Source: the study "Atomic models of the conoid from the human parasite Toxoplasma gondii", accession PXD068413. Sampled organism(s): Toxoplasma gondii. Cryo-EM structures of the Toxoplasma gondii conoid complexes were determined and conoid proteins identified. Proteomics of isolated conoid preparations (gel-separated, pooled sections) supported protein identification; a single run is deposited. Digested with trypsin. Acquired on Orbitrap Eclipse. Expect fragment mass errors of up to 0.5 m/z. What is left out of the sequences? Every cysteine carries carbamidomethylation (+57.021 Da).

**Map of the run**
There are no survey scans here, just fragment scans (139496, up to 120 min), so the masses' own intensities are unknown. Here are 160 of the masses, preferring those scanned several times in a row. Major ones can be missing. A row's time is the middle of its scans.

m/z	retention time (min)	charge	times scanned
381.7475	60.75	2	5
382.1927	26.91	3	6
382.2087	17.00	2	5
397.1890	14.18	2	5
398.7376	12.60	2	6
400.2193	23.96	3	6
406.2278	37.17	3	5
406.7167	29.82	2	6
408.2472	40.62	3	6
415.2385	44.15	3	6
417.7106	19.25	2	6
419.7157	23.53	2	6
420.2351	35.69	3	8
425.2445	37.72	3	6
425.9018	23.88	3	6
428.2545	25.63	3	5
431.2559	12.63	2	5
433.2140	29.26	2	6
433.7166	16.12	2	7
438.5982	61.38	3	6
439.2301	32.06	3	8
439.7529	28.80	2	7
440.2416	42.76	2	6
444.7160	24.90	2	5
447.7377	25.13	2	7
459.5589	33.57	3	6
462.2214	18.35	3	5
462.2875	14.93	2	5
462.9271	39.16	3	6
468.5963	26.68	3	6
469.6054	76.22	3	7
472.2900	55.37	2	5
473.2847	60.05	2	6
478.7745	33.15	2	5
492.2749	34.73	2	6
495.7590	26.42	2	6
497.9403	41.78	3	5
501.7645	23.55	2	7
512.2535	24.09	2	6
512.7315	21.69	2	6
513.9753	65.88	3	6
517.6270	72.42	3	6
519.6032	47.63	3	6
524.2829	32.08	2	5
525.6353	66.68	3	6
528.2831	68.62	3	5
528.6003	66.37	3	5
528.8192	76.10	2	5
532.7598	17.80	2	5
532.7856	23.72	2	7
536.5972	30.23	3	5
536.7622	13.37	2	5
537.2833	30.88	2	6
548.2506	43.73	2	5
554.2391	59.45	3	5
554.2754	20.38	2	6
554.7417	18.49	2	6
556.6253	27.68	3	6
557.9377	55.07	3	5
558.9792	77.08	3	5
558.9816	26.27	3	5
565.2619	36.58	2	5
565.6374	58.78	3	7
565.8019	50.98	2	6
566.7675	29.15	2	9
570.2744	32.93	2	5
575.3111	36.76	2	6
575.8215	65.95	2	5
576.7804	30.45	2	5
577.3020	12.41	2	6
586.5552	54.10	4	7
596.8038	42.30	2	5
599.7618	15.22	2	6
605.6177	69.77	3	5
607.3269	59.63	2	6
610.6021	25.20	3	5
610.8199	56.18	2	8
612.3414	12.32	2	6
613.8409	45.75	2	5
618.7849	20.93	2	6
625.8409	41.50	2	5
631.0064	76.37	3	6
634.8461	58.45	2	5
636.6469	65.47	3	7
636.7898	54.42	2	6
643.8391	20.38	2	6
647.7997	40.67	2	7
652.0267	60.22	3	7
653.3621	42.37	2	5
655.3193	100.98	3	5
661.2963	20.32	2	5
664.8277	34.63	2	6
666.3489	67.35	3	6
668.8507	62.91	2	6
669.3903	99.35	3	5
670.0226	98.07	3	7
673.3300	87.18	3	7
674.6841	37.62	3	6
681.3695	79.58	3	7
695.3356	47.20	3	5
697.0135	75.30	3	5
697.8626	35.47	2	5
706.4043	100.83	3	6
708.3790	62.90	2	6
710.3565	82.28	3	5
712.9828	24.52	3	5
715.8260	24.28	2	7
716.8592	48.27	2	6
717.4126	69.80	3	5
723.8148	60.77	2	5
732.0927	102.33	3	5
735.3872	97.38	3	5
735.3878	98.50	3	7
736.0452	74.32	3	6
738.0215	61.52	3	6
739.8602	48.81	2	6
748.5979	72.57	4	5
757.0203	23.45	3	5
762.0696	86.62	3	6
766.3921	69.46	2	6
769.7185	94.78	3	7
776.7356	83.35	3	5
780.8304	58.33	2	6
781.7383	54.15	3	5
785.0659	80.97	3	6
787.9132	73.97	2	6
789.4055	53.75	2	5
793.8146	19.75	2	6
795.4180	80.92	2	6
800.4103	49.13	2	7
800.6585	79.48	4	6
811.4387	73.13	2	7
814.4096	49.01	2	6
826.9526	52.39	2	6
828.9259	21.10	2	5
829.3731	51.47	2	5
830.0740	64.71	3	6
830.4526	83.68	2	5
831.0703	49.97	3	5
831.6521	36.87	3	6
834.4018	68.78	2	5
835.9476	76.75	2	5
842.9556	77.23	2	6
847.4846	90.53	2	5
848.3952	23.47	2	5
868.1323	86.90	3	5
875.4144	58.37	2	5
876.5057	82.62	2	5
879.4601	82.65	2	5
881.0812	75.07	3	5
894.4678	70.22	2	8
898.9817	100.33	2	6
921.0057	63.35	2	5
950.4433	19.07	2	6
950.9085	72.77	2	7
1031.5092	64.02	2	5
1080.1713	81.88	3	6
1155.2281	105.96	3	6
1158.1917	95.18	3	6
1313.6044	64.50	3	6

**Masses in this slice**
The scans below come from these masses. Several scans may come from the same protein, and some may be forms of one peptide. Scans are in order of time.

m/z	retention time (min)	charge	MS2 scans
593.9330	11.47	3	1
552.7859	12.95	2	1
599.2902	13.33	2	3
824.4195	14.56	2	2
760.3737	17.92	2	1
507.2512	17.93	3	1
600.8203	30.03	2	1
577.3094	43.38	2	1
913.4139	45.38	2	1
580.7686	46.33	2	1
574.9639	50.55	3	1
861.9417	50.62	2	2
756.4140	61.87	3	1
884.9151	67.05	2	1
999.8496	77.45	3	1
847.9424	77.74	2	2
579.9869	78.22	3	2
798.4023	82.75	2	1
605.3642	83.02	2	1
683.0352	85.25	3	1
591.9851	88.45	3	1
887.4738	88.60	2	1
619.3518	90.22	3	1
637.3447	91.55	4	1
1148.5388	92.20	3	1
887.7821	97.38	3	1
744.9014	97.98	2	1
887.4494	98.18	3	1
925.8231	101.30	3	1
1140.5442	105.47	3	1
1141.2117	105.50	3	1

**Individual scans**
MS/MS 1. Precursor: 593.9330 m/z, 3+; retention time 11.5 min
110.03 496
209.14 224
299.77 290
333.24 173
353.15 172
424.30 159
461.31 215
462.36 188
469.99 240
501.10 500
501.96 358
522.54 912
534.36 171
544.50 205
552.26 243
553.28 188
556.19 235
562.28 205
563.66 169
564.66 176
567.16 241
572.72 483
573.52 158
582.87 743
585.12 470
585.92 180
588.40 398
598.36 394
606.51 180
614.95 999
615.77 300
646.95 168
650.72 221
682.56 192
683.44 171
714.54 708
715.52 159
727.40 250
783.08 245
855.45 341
Labelled peaks: 110.03 immonium H | 299.77 y5^2 | 333.24 y3 | 353.15 b3 | 424.30 b4 | 461.31 y4 | 522.54 y15^3 | 534.36 b6-H2O | 552.26 b6 | 556.19 y16^3 | 582.87 b12-H2O^2 | 598.36 y5 | 614.95 y11^2 | 650.72 y12^2 | 714.54 y14^2 | 727.40 y6 | 783.08 y15^2 | 855.45 y8
Peptide: NTHAGAPEM[Oxidation]GAEHQASR
Confidence: near certain

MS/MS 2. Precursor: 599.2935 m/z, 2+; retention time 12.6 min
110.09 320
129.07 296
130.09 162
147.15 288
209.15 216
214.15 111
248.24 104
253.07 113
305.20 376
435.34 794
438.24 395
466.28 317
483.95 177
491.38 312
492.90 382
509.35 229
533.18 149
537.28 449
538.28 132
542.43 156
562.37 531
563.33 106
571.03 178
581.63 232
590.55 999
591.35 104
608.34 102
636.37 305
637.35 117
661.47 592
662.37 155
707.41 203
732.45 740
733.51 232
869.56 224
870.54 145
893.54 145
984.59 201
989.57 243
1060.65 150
Labelled peaks: 110.09 immonium H | 129.07 y1-H2O | 147.15 y1 | 214.15 b3 | 248.24 y2 | 305.20 y3 | 435.34 y9^2 | 466.28 b5 | 483.95 y10-H2O^2 | 491.38 y5 | 492.90 y10^2 | 509.35 a6 | 537.28 b6 | 538.28 b6 isotope | 542.43 y11^2 | 562.37 y6 | 563.33 y6 isotope | 571.03 y12^2 | 590.55 parent-H2O^2 | 608.34 a7 | 636.37 b7 | 637.35 b7 isotope | 661.47 y7 | 662.37 y7 isotope | 707.41 b8 | 732.45 y8 | 733.51 y8 isotope | 869.56 y9 | 870.54 y9 isotope | 893.54 b10 | 984.59 y10
Peptide: GGVDHAVAGEGTK
Confidence: very likely

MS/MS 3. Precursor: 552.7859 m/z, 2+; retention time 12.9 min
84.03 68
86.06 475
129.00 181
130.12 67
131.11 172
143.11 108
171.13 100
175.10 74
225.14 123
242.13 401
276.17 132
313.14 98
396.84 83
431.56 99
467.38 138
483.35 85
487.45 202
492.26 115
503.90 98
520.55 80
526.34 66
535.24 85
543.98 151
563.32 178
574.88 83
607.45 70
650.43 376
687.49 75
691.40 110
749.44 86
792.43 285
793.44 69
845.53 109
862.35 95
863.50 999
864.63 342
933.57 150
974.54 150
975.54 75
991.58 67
Labelled peaks: 175.10 y1 | 225.14 b2-NH3 | 242.13 b2 | 276.17 y2 | 313.14 b3 | 396.84 y7^2 | 487.45 y9-H2O^2 | 492.26 y4 | 543.98 parent-H2O^2 | 563.32 y5 | 691.40 y6 | 792.43 y7 | 793.44 y7 isotope | 845.53 y8-H2O | 863.50 y8 | 864.63 y8 isotope | 974.54 y9-NH3 | 975.54 y9-NH3 isotope | 991.58 y9
Peptide: IQATQASETR
Confidence: near certain

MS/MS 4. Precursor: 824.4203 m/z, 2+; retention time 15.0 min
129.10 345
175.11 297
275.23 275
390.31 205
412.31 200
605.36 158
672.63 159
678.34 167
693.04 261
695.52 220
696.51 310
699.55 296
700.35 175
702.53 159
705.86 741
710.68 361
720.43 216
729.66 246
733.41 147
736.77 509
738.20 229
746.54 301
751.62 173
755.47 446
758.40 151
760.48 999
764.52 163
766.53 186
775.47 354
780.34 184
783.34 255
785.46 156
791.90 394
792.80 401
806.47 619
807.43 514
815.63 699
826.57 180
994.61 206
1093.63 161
Labelled peaks: 129.10 y1-H2O | 275.23 y2 | 390.31 y3 | 699.55 y6 | 700.35 y6 isotope | 729.66 y14-H2O^2 | 751.62 b15^2 | 815.63 parent-H2O^2 | 994.61 y9
Peptide: TASSGSYGTHPVLDKK
Confidence: very likely

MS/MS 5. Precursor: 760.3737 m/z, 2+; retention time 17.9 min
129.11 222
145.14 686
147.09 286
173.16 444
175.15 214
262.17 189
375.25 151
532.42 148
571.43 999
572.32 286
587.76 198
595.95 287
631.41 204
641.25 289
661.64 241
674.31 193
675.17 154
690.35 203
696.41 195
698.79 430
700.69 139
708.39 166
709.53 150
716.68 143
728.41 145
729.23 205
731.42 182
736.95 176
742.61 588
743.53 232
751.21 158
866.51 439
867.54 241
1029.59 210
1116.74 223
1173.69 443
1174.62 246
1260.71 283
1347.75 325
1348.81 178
Relative to scan 4, the neutral mass is about 128.09 Da lighter. Moved by the same mass: that scan's y2 to 147.09 (y1 here), y3 to 262.17 (y2 here), y6 to 571.43 (y5 here), y9 to 866.51 (y8 here).
Labelled peaks: 129.11 y1-H2O | 145.14 a2 | 147.09 y1 | 173.16 b2 | 262.17 y2 | 375.25 y3 | 571.43 y5 | 572.32 y5 isotope | 674.31 y13^2 | 708.39 y6 | 866.51 y8 | 867.54 y8 isotope | 1029.59 y9 | 1116.74 y10 | 1173.69 y11 | 1174.62 y11 isotope | 1260.71 y12 | 1347.75 y13 | 1348.81 y13 isotope
Peptide: TASSGSYGTHPVLDK
Confidence: near certain

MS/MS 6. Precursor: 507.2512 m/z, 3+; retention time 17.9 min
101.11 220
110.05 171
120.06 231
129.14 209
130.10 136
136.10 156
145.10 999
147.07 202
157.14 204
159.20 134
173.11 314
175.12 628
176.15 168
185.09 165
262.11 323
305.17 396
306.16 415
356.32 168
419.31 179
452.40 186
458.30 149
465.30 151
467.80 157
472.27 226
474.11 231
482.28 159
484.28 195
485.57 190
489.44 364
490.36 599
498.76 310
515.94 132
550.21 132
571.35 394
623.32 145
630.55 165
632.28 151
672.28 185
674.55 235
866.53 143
Same neutral mass as scan 5, at another charge and at about the same time. Recurring here: scan 5's b2, y1, y2, y5, y8 and y13^2.
Labelled peaks: 110.05 immonium H | 129.14 y1-H2O | 136.10 immonium Y | 145.10 a2 | 147.07 y1 | 173.11 b2 | 262.11 y2 | 356.32 b8^2 | 571.35 y5 | 674.55 y13^2 | 866.53 y8
Peptide: TASSGSYGTHPVLDK
Confidence: near certain

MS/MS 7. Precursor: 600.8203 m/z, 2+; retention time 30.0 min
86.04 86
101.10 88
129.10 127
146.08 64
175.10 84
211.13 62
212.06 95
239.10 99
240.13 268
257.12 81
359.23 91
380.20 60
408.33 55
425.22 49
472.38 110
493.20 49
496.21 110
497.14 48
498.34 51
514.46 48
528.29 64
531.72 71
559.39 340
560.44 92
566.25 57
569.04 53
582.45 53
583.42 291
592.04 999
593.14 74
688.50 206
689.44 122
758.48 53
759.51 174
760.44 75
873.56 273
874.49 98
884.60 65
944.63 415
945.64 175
Labelled peaks: 86.04 immonium L/I | 101.10 a1 | 175.10 y1 | 239.10 b2-H2O | 240.13 b2-NH3 | 257.12 b2 | 359.23 y3 | 380.20 y7^2 | 425.22 b4-NH3 | 472.38 y4 | 496.21 b5-NH3 | 497.14 b5-NH3 isotope | 559.39 y5 | 560.44 y5 isotope | 592.04 parent-H2O^2 | 688.50 y6 | 689.44 y6 isotope | 759.51 y7 | 760.44 y7 isotope | 873.56 y8 | 874.49 y8 isotope | 944.63 y9 | 945.64 y9 isotope
Peptide: QQANAESLIAR
Confidence: near certain

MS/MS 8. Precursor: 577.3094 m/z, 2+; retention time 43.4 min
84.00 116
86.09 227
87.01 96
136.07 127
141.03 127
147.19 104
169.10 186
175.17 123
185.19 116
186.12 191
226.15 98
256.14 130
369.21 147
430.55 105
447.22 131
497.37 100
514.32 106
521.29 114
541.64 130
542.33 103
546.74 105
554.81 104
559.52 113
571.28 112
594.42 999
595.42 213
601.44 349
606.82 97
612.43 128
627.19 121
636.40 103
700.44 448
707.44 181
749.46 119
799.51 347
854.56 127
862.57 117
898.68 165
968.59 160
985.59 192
Labelled peaks: 86.09 immonium L/I | 169.10 b2-NH3 | 175.17 y1 | 186.12 b2 | 369.21 y3 | 447.22 b4 | 497.37 y5 | 542.33 b5-H2O | 594.42 y6 | 595.42 y6 isotope | 707.44 y7 | 854.56 y8 | 968.59 y9
Peptide: NANFLPGAPPR
Confidence: near certain

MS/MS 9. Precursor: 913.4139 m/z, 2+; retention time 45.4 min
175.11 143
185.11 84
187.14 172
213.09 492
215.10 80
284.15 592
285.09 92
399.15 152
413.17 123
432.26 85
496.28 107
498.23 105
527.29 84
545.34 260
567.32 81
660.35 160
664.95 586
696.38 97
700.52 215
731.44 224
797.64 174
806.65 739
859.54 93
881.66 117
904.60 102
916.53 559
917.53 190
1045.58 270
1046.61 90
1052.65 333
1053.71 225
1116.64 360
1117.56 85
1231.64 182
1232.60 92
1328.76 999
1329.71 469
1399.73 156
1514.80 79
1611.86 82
Labelled peaks: 175.11 y1 | 187.14 a2 | 215.10 b2 | 284.15 a3 | 432.26 y3 | 498.23 b5 | 527.29 y4-H2O | 545.34 y4 | 567.32 a6 | 660.35 y5 | 664.95 y12^2 | 700.52 y13^2 | 731.44 y6 | 797.64 y15-H2O^2 | 806.65 y15^2 | 859.54 y7 | 904.60 parent-H2O^2 | 916.53 y8 | 917.53 y8 isotope | 1045.58 y9 | 1046.61 y9 isotope | 1116.64 y10 | 1117.56 y10 isotope | 1231.64 y11 | 1232.60 y11 isotope | 1328.76 y12 | 1329.71 y12 isotope | 1399.73 y13 | 1514.80 y14 | 1611.86 y15
Peptide: DVPDAPDAEGQADLQER
Confidence: near certain

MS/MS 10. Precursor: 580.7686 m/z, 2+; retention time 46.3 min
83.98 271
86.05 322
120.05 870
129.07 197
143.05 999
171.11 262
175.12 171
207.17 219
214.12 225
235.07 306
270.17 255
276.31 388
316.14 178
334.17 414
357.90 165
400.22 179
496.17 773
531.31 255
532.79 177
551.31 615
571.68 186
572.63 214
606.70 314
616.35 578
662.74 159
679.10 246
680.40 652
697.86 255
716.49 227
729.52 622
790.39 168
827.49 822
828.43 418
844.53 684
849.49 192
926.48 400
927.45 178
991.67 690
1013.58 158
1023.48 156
Labelled peaks: 129.07 y1-H2O | 207.17 a2 | 235.07 b2 | 276.31 y2 or y4^2 | 316.14 b3-H2O | 334.17 b3 | 551.31 y4 | 571.68 parent-H2O^2 | 572.63 parent-NH3^2 | 680.40 y5 | 827.49 y6 | 828.43 y6 isotope | 926.48 y7 | 927.45 y7 isotope | 1013.58 y8
Peptide: M[Oxidation]SVFEFQEK
Confidence: near certain

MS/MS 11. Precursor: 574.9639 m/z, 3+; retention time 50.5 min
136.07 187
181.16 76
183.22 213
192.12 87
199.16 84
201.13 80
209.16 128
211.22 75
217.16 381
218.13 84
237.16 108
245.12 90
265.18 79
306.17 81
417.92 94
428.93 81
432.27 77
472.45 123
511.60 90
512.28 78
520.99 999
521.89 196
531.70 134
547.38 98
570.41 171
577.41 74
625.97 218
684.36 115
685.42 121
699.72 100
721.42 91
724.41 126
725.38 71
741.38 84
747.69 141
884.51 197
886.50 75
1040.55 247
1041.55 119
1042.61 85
Labelled peaks: 237.16 y4^2 | 570.41 y5 | 577.41 b11^2 | 625.97 b12^2 | 684.36 y6 | 724.41 b7 | 725.38 b7 isotope | 886.50 y8
Peptide: LHATSVDLSDNPLGQR
Confidence: very likely

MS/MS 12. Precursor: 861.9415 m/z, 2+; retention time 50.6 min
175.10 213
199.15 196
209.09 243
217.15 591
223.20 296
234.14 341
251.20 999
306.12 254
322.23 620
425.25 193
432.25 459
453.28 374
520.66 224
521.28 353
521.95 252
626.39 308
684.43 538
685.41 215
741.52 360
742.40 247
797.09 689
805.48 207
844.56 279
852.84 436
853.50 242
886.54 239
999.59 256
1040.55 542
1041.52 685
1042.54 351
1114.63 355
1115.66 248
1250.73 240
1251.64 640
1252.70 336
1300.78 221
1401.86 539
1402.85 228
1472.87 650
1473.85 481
Labelled peaks: 175.10 y1 | 223.20 a2 | 251.20 b2 | 322.23 b3 | 520.66 b10^2 | 684.43 y6 | 685.41 y6 isotope | 805.48 y15^2 | 852.84 parent-H2O^2 | 886.54 y8 | 999.59 y9 | 1114.63 y10 | 1115.66 y10 isotope | 1250.73 b12 | 1300.78 y12 | 1401.86 y13 | 1402.85 y13 isotope | 1472.87 y14 | 1473.85 y14 isotope
Peptide: LHATSVDLSDNPLGQR
Confidence: near certain

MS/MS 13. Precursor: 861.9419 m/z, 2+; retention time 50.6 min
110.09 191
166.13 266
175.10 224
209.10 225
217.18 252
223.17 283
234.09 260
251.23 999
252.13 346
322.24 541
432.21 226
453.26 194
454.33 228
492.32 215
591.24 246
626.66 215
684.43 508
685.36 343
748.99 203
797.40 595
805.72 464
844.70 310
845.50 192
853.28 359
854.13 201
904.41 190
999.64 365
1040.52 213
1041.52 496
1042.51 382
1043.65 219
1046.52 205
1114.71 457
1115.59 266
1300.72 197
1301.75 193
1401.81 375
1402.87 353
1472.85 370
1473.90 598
The same precursor as scan 12 and at about the same time. The peaks in common include that scan's y1, y6, y9, y10, y12, y13, y14 and y15^2.
Labelled peaks: 110.09 immonium H | 175.10 y1 | 223.17 a2 | 251.23 b2 | 322.24 b3 | 492.32 b5-H2O | 684.43 y6 | 805.72 y15^2 | 853.28 parent-H2O^2 | 999.64 y9 | 1114.71 y10 | 1115.59 y10 isotope | 1300.72 y12 | 1301.75 y12 isotope | 1401.81 y13 | 1402.87 y13 isotope | 1472.85 y14
Peptide: LHATSVDLSDNPLGQR
Confidence: near certain

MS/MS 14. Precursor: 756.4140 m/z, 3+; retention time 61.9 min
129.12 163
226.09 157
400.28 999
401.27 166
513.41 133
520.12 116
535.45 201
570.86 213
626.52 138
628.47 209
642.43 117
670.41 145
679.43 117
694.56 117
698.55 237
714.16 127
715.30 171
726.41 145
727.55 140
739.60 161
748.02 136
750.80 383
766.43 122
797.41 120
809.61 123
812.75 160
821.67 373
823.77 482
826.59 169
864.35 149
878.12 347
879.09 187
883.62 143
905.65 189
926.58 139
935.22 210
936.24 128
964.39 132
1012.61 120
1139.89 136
Labelled peaks: 129.12 y1-H2O | 400.28 y4 | 401.27 y4 isotope | 513.41 y5 | 535.45 b9^2 | 570.86 b10^2 | 626.52 y6 | 628.47 b11^2 or y17^3 | 670.41 a6 | 698.55 b6 | 750.80 parent-H2O^3 | 809.61 b7-NH3 | 812.75 b14-H2O^2 | 821.67 b14^2 | 826.59 b7 | 878.12 b15^2 | 883.62 y8 | 1012.61 y9
Peptide: LRDISLKNEADEEQLIPGVK
Confidence: very likely

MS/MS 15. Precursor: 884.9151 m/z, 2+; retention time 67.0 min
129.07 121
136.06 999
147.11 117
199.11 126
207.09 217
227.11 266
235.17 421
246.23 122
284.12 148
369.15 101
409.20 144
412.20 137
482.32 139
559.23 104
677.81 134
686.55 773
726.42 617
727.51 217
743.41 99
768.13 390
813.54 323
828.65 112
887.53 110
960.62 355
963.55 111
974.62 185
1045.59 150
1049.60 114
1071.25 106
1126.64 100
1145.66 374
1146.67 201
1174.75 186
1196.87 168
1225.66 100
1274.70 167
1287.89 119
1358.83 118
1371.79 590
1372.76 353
Labelled peaks: 147.11 y1 | 207.09 a2 | 235.17 b2 | 246.23 y2 | 409.20 y3 | 686.55 y12^2 | 726.42 y6 | 727.51 y6 isotope | 768.13 y13^2 | 813.54 y7 | 960.62 y8 | 1145.66 y10 | 1146.67 y10 isotope | 1274.70 y11 | 1371.79 y12 | 1372.76 y12 isotope
Peptide: YAYPEGQFSPGYYVK
Confidence: near certain

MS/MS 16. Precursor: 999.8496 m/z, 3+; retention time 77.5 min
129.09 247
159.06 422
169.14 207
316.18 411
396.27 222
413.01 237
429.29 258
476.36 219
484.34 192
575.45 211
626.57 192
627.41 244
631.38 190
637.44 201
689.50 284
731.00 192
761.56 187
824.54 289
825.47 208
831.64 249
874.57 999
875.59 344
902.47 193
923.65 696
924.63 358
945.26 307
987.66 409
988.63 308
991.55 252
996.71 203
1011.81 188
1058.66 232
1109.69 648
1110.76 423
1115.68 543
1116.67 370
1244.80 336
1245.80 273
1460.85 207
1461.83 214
Labelled peaks: 129.09 y1-H2O | 413.01 b9^2 | 476.36 y4 | 575.45 y5 | 689.50 y6 | 731.00 y14^2 | 824.54 b9 | 874.57 y8 | 875.59 y8 isotope | 923.65 b10 | 924.63 b10 isotope | 945.26 y18^2 | 987.66 y9 | 988.63 y9 isotope | 1058.66 y10 | 1109.69 b11 | 1110.76 b11 isotope | 1115.68 y11 | 1116.67 y11 isotope | 1244.80 y12 | 1245.80 y12 isotope | 1460.85 y14 | 1461.83 y14 isotope
Peptide: TGKPVAQAAVWPAM[Oxidation]LSEEGALGQNVDTLK
Confidence: very likely

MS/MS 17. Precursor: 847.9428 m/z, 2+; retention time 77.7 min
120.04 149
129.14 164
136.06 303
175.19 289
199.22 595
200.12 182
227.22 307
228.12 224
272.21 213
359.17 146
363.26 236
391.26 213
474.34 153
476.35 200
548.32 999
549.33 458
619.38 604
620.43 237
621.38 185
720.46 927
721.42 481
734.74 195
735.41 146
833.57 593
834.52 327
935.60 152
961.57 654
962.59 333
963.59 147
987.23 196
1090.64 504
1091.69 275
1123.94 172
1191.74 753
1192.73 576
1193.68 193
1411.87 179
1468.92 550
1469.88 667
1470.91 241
Labelled peaks: 120.04 immonium F | 136.06 immonium Y | 175.19 y1 | 199.22 a2 | 227.22 b2 | 476.35 a5 | 548.32 y4 | 549.33 y4 isotope | 619.38 y5 | 620.43 y5 isotope | 720.46 y6 | 721.42 y6 isotope | 833.57 y7 | 834.52 y7 isotope | 961.57 y8 | 962.59 y8 isotope | 1090.64 y9 | 1091.69 y9 isotope | 1191.74 y10 | 1192.73 y10 isotope | 1411.87 y12 | 1468.92 y13
Peptide: ILGGYTEQLTAPFER
Confidence: near certain

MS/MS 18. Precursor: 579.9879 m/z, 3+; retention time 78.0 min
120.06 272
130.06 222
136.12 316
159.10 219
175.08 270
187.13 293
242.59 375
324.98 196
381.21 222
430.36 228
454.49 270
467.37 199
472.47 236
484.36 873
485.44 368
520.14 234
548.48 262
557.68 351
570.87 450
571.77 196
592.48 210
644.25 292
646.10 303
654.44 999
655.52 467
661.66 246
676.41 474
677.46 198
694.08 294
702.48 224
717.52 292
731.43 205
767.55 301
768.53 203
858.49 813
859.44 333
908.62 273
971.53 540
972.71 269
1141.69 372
Labelled peaks: 175.08 y1 | 187.13 b3^2 | 467.37 y4-NH3 | 484.36 y4 | 485.44 y4 isotope | 654.44 y6 | 655.52 y6 isotope | 676.41 b12^2 | 767.55 y7 | 858.49 b7 | 859.44 b7 isotope | 971.53 b8 | 972.71 b8 isotope | 1141.69 b10
Peptide: DQEREAEILGIPIVR
Confidence: near certain

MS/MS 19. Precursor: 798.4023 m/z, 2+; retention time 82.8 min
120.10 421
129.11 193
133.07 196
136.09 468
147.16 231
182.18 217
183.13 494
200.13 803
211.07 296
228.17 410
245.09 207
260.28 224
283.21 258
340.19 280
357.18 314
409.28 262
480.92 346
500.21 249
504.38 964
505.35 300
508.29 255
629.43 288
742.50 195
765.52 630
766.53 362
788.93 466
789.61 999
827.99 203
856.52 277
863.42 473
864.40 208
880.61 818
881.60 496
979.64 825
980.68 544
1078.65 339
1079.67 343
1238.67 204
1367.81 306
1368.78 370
Labelled peaks: 120.10 immonium F | 129.11 y1-H2O | 147.16 y1 | 200.13 a2 | 211.07 b2-NH3 | 228.17 b2 | 260.28 y2 | 340.19 b3-NH3 | 357.18 b3 | 500.21 b4-NH3 | 504.38 y4 | 505.35 y4 isotope | 765.52 y7 | 766.53 y7 isotope | 788.93 parent-H2O^2 | 880.61 y8 | 881.60 y8 isotope | 979.64 y9 | 980.68 y9 isotope | 1078.65 y10 | 1238.67 y11 | 1367.81 y12
Peptide: QVECVVDGGFPFLK via the M+1 peak
Confidence: near certain

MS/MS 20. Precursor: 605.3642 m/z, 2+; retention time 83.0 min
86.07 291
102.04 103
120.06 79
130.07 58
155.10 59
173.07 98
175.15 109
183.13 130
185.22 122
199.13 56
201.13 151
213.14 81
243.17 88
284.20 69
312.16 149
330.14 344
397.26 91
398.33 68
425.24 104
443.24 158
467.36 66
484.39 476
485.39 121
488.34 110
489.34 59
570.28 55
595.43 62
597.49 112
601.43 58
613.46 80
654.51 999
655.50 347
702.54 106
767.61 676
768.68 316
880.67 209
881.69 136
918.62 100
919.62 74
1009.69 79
Compared with scan 18, the neutral mass is about 528.23 Da lighter. The peaks in common include that scan's y1, y4, y6 and y7. Shifted by that mass: scan 18's b7 to 330.14 (b3 here), b8 to 443.24 (b4 here), b10 to 613.46 (b6 here).
Labelled peaks: 86.07 immonium L/I | 102.04 a1 | 173.07 a2 | 175.15 y1 | 183.13 b2-H2O | 201.13 b2 | 312.16 b3-H2O | 330.14 b3 | 425.24 b4-H2O | 443.24 b4 | 467.36 y4-NH3 | 484.39 y4 | 485.39 y4 isotope | 595.43 b6-H2O | 597.49 y5 | 613.46 b6 | 654.51 y6 | 655.50 y6 isotope | 767.61 y7 | 768.68 y7 isotope | 880.67 y8 | 881.69 y8 isotope | 918.62 b9-H2O | 1009.69 y9
Peptide: EAEILGIPIVR
Confidence: near certain

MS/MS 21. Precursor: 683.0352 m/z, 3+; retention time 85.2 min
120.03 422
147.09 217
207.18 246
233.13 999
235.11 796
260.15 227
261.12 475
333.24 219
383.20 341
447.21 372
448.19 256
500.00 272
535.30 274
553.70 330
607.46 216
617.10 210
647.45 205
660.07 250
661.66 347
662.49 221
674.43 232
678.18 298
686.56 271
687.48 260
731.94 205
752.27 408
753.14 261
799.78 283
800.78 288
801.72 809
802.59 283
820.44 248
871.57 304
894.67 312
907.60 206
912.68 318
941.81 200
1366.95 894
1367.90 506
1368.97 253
Labelled peaks: 120.03 a1 | 147.09 y1 | 233.13 a2 | 260.15 y2 | 261.12 b2 | 447.21 b4 | 553.70 b10^2 | 686.56 y6 | 752.27 y14^2 | 799.78 y7 | 941.81 y9 or y18-H2O^2 | 1366.95 y13 | 1367.90 y13 isotope
Peptide: M[Oxidation]LADPHPDVNAALLLAEIK
Confidence: near certain

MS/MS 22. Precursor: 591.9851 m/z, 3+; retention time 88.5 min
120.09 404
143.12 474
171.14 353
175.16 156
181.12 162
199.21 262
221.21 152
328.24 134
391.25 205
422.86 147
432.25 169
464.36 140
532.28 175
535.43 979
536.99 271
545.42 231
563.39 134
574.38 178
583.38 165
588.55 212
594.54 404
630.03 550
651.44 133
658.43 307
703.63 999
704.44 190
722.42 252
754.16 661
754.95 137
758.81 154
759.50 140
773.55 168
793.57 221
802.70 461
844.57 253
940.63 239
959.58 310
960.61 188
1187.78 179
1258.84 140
Labelled peaks: 120.09 immonium F | 143.12 a2 | 171.14 b2 | 175.16 y1 | 422.86 y7^2 | 432.25 y3 | 535.43 y14^3 | 536.99 y9^2 | 545.42 y4 | 594.54 y10^2 | 630.03 y11^2 | 658.43 y5 | 703.63 y12^2 | 754.16 y13^2 | 773.55 y6 | 793.57 y14-H2O^2 | 802.70 y14^2 | 844.57 y7 | 959.58 y8 | 960.61 y8 isotope | 1187.78 y10 | 1258.84 y11
Peptide: GLPTFADLDADLLKER
Confidence: near certain

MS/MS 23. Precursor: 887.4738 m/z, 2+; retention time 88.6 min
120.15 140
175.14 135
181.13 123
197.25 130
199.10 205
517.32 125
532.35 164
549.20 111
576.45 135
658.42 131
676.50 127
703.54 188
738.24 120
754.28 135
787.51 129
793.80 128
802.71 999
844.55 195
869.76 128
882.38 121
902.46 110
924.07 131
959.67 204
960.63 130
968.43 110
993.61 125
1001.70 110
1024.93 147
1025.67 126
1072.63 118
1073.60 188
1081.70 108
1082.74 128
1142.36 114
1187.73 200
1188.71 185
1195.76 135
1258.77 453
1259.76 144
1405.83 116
The same neutral mass as scan 22, in a different charge state and at about the same time. The peaks in common include that scan's y5, y7, y8, y10, y11, y12^2, y13^2 and y14^2.
Labelled peaks: 120.15 immonium F | 175.14 y1 | 658.42 y5 | 703.54 y12^2 | 754.28 y13^2 | 787.51 a8 | 802.71 y14^2 | 844.55 y7 | 959.67 y8 | 960.63 y8 isotope | 1001.70 b10 | 1072.63 y9 | 1187.73 y10 | 1188.71 y10 isotope | 1258.77 y11 | 1259.76 y11 isotope | 1405.83 y12
Peptide: GLPTFADLDADLLKER
Confidence: near certain

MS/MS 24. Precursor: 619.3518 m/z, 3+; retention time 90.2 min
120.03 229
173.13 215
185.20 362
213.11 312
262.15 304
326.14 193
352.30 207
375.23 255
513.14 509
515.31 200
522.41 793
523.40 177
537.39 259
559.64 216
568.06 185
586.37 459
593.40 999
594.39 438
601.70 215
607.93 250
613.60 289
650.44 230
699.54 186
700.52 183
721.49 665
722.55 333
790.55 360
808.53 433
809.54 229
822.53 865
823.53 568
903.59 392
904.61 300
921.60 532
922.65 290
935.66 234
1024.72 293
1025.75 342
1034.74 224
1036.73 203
Labelled peaks: 120.03 immonium F | 173.13 b2 | 262.15 y2 | 326.14 b7^2 | 375.23 y3 | 522.41 y4 | 523.40 y4 isotope | 537.39 b6 | 559.64 b12-H2O^2 | 593.40 y5 | 594.39 y5 isotope | 613.60 parent-H2O^3 | 650.44 b7 | 721.49 y6 | 722.55 y6 isotope | 790.55 b9-H2O | 808.53 b9 | 809.54 b9 isotope | 822.53 y7 | 823.53 y7 isotope | 903.59 b10-H2O | 921.60 b10 | 922.65 b10 isotope | 935.66 y8 | 1034.74 b11
Peptide: ATGGHLLGTLLTQAFLSR
Confidence: near certain

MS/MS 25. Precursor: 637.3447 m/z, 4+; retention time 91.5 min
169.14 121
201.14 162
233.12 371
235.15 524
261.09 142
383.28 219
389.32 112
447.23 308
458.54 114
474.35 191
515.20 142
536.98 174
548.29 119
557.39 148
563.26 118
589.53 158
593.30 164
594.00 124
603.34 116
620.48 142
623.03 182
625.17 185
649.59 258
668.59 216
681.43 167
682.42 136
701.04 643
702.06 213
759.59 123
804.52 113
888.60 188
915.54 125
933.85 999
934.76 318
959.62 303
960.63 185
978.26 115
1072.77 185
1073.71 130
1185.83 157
Against scan 21, this peptide measures about 499.27 Da heavier. Shared peaks include scan 21's b2 and b4. Shifted by that mass: that scan's y2 to 759.59 (y6 here), y6 to 1185.83 (y10 here).
Labelled peaks: 233.12 a2 | 261.09 b2 | 389.32 y3 | 447.23 b4 | 536.98 y9^2 | 589.53 b11^2 | 623.03 y17^3 | 625.17 b12^2 | 668.59 y18^3 | 681.43 b6 or b13^2 | 701.04 y19^3 | 759.59 y6 | 888.60 y7 | 933.85 y17^2 | 959.62 y8 | 960.63 y8 isotope | 1072.77 y9 | 1073.71 y9 isotope | 1185.83 y10
Peptide: M[Oxidation]LADPHPDVNAALLLAEIKEIEK
Confidence: near certain

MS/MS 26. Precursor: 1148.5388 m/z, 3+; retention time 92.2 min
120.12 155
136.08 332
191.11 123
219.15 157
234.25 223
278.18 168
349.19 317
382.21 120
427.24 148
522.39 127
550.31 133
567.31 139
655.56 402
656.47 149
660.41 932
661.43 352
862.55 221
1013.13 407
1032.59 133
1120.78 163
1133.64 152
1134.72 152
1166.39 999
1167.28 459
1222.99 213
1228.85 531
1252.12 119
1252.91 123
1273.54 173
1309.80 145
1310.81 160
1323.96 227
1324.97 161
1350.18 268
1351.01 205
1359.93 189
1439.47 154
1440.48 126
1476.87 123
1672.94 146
Labelled peaks: 120.12 immonium F | 136.08 immonium Y | 191.11 a2 | 219.15 b2 | 234.25 y2 | 349.19 y3 | 382.21 b3 | 550.31 b5-NH3 | 567.31 b5 | 660.41 y6 | 661.43 y6 isotope | 862.55 y8 | 1032.59 y10 | 1133.64 y11 | 1166.39 y21^2 | 1222.99 y22^2 | 1273.54 y23^2 | 1323.96 y24^2 | 1350.18 y25-H2O^2 | 1439.47 y26^2 | 1476.87 y14
Peptide: FAYNACATTLPYTGLWHDEVTGISDPTLDSK
Confidence: very likely

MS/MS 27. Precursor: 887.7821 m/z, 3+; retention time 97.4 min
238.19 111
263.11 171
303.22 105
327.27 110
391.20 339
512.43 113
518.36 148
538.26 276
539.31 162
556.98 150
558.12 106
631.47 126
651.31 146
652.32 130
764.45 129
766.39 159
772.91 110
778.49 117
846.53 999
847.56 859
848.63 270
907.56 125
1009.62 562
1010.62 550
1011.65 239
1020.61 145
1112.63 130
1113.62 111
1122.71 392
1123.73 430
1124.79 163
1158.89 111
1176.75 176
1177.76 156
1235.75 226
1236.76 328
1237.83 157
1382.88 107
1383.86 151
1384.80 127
Labelled peaks: 518.36 y5 | 631.47 y6 | 766.39 y15^2 | 778.49 y7 | 907.56 y8 | 1020.61 y9 | 1112.63 b11-H2O | 1176.75 y11 | 1177.76 y11 isotope
Peptide: LANCVADLTTAPSAVGVLEM[Oxidation]LGEQGK via the M+1 peak
Confidence: very likely

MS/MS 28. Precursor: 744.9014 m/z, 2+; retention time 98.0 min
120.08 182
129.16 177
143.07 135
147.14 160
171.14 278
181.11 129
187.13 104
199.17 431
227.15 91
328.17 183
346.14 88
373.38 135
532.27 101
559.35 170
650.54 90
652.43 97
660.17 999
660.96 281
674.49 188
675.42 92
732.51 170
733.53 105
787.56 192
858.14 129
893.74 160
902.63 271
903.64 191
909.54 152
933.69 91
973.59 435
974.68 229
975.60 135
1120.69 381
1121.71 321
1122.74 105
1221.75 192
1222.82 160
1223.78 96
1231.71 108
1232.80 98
Against scan 23, this peptide measures about 285.14 Da lighter. Shifted by that mass: scan 23's y5 to 373.38 (y3 here), y7 to 559.35 (y5 here), y8 to 674.49 (y6 here), y9 to 787.56 (y7 here), y10 to 902.63 (y8 here).
Labelled peaks: 120.08 immonium F | 129.16 y1-H2O | 143.07 a2 | 147.14 y1 | 171.14 b2 | 373.38 y3 | 559.35 y5 | 660.17 y12^2 | 674.49 y6 | 675.42 y6 isotope | 787.56 y7 | 902.63 y8 | 903.64 y8 isotope | 973.59 y9 | 974.68 y9 isotope | 1120.69 y10 | 1121.71 y10 isotope | 1221.75 y11 | 1222.82 y11 isotope
Peptide: GLPTFADLDADLLK
Confidence: near certain

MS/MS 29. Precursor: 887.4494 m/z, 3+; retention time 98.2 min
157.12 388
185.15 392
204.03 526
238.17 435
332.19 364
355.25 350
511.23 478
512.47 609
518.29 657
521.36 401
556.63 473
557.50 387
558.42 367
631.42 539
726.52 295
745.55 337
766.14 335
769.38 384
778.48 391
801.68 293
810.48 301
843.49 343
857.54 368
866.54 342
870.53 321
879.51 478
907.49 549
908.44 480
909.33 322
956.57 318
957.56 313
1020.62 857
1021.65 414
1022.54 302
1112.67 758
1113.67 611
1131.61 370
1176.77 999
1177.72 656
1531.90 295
Labelled peaks: 157.12 a2 | 185.15 b2 | 332.19 y3 | 518.29 y5 | 631.42 y6 | 726.52 b7-H2O | 766.14 y15^2 | 778.48 y7 | 801.68 y16^2 | 857.54 b8 | 907.49 y8 | 1020.62 y9 | 1021.65 y9 isotope | 1112.67 b11-H2O | 1113.67 b11-H2O isotope | 1176.77 y11 | 1177.72 y11 isotope
Peptide: LANCVADLTTAPSAVGVLEM[Oxidation]LGEQGK
Confidence: near certain

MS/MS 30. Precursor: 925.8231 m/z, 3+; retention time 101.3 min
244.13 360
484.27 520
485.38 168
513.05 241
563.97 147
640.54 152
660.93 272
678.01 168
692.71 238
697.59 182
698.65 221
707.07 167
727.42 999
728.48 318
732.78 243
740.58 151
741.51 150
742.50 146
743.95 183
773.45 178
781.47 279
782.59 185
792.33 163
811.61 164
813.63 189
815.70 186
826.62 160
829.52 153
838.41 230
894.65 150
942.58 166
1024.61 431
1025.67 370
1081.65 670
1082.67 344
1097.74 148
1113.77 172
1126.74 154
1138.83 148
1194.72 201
Labelled peaks: 244.13 b3 or y2 | 513.05 y10^2 | 697.59 b14-H2O^2 | 727.42 y7 | 728.48 y7 isotope | 740.58 y22^3 | 826.62 y8 | 1024.61 y10 | 1081.65 y11 | 1082.67 y11 isotope | 1194.72 y12
Peptide: GEGLLSFGVVHDSLAVLGPTVPGVDDPK
Confidence: very likely

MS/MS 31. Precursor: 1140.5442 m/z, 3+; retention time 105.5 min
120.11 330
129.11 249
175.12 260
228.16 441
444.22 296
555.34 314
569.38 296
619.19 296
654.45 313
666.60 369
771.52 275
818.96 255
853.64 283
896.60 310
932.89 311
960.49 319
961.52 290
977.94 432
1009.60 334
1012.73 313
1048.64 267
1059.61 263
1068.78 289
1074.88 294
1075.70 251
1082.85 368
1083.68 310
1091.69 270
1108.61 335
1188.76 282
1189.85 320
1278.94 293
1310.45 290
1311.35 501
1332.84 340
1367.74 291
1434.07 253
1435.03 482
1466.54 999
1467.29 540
Labelled peaks: 120.11 immonium F | 129.11 a2 | 175.12 y1 | 228.16 b3 | 569.38 y4 | 960.49 y7 | 977.94 y24^3 | 1009.60 y16^2 | 1082.85 y17^2 or y27-H2O^3 | 1188.76 y9 | 1310.45 y21^2 | 1466.54 y24^2
Peptide: GVAFNPTLDQVLFSNLEEEKIDYLDM[Oxidation]SCR
Confidence: very likely

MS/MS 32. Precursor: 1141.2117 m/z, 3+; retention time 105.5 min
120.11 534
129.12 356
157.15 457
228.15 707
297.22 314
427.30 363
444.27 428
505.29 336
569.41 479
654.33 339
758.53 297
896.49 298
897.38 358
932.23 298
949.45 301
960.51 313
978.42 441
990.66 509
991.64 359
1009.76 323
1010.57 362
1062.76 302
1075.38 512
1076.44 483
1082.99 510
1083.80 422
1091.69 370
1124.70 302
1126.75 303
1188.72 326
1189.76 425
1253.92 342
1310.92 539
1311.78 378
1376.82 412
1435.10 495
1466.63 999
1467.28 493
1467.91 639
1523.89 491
Labelled peaks: 120.11 immonium F | 129.12 a2 | 157.15 b2 | 228.15 b3 | 569.41 y4 | 960.51 y7 | 1009.76 y16^2 | 1075.38 y8 | 1082.99 y17^2 | 1188.72 y9 | 1310.92 y21^2 | 1466.63 y24^2
Peptide: GVAFNPTLDQVLFSNLEEEKIDYLDM[Oxidation]SCR via the M+2 peak
Confidence: likely
Other candidates: GVAFNPTLDQVLFSN[Deamidated]LEEEKIDYLDM[Oxidation]SCR via the M+1 peak [long shot]

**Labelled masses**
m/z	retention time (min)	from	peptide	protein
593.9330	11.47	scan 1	NTHAGAPEM[Oxidation]GAEHQASR	Uncharacterized protein (A0A7J6KAH8)
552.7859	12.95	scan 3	IQATQASETR	Uncharacterized protein (A0A7J6KAH8)
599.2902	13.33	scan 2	GGVDHAVAGEGTK	Uncharacterized protein (A0A7J6KAH8)
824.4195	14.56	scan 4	TASSGSYGTHPVLDKK	Uncharacterized protein (A0A7J6KAH8)
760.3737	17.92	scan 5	TASSGSYGTHPVLDK	Uncharacterized protein (A0A7J6KAH8)
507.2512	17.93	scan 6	TASSGSYGTHPVLDK	Uncharacterized protein (A0A7J6KAH8)
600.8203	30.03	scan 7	QQANAESLIAR	Uncharacterized protein (A0A7J6KAH8)
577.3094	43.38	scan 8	NANFLPGAPPR	Uncharacterized protein (A0A7J6KAH8)
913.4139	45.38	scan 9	DVPDAPDAEGQADLQER	Uncharacterized protein (A0A7J6KAH8)
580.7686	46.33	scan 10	M[Oxidation]SVFEFQEK	Uncharacterized protein (A0A7J6KAH8)
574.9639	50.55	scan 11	LHATSVDLSDNPLGQR	Uncharacterized protein (A0A7J6KAH8)
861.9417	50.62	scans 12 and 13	LHATSVDLSDNPLGQR	Uncharacterized protein (A0A7J6KAH8)
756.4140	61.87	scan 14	LRDISLKNEADEEQLIPGVK	Uncharacterized protein (A0A7J6KAH8)
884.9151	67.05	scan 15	YAYPEGQFSPGYYVK	Uncharacterized protein (A0A7J6KAH8)
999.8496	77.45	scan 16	TGKPVAQAAVWPAM[Oxidation]LSEEGALGQNVDTLK	Uncharacterized protein (A0A7J6KAH8)
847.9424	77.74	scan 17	ILGGYTEQLTAPFER	Uncharacterized protein (A0A7J6KAH8)
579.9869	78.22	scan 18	DQEREAEILGIPIVR	Uncharacterized protein (A0A7J6KAH8)
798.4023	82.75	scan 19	QVECVVDGGFPFLK via the M+1 peak	Uncharacterized protein (A0A7J6KAH8)
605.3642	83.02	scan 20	EAEILGIPIVR	Uncharacterized protein (A0A7J6KAH8)
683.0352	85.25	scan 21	M[Oxidation]LADPHPDVNAALLLAEIK	Uncharacterized protein (A0A7J6KAH8)
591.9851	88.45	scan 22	GLPTFADLDADLLKER	Uncharacterized protein (A0A7J6KAH8)
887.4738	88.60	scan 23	GLPTFADLDADLLKER	Uncharacterized protein (A0A7J6KAH8)
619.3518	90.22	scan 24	ATGGHLLGTLLTQAFLSR	Uncharacterized protein (A0A7J6KAH8)
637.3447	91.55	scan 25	M[Oxidation]LADPHPDVNAALLLAEIKEIEK	Uncharacterized protein (A0A7J6KAH8)
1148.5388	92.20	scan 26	FAYNACATTLPYTGLWHDEVTGISDPTLDSK	Uncharacterized protein (A0A7J6KAH8)
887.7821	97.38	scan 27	LANCVADLTTAPSAVGVLEM[Oxidation]LGEQGK via the M+1 peak	Uncharacterized protein (A0A7J6KAH8)
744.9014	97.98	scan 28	GLPTFADLDADLLK	Uncharacterized protein (A0A7J6KAH8)
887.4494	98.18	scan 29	LANCVADLTTAPSAVGVLEM[Oxidation]LGEQGK	Uncharacterized protein (A0A7J6KAH8)
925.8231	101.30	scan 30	GEGLLSFGVVHDSLAVLGPTVPGVDDPK	Uncharacterized protein (A0A7J6KAH8)
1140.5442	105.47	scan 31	GVAFNPTLDQVLFSNLEEEKIDYLDM[Oxidation]SCR	Uncharacterized protein (A0A7J6KAH8)
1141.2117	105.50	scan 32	GVAFNPTLDQVLFSNLEEEKIDYLDM[Oxidation]SCR via the M+2 peak (uncertain)	Uncharacterized protein (A0A7J6KAH8)

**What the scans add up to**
- Scans 1, 2, 3, 4, 5, 6, 7, 8, 9, 10, 11, 12, 13, 14, 15, 16, 17, 18, 19, 20, 21, 22, 23, 24, 25, 26, 27, 28, 29, 30, 31 and 32: 26 peptides of Uncharacterized protein (TGRH88_026760, A0A7J6KAH8). These scans cover residues 11-38, 79-98, 149-173, 181-211, 252-268, 425-435, 521-535, 541-557, 844-859, 920-988, 1063-1077, 1096-1104, 1154-1182, 1244-1266, 1450-1460, 1550-1578 and 1621-1654 of its 2333 residues.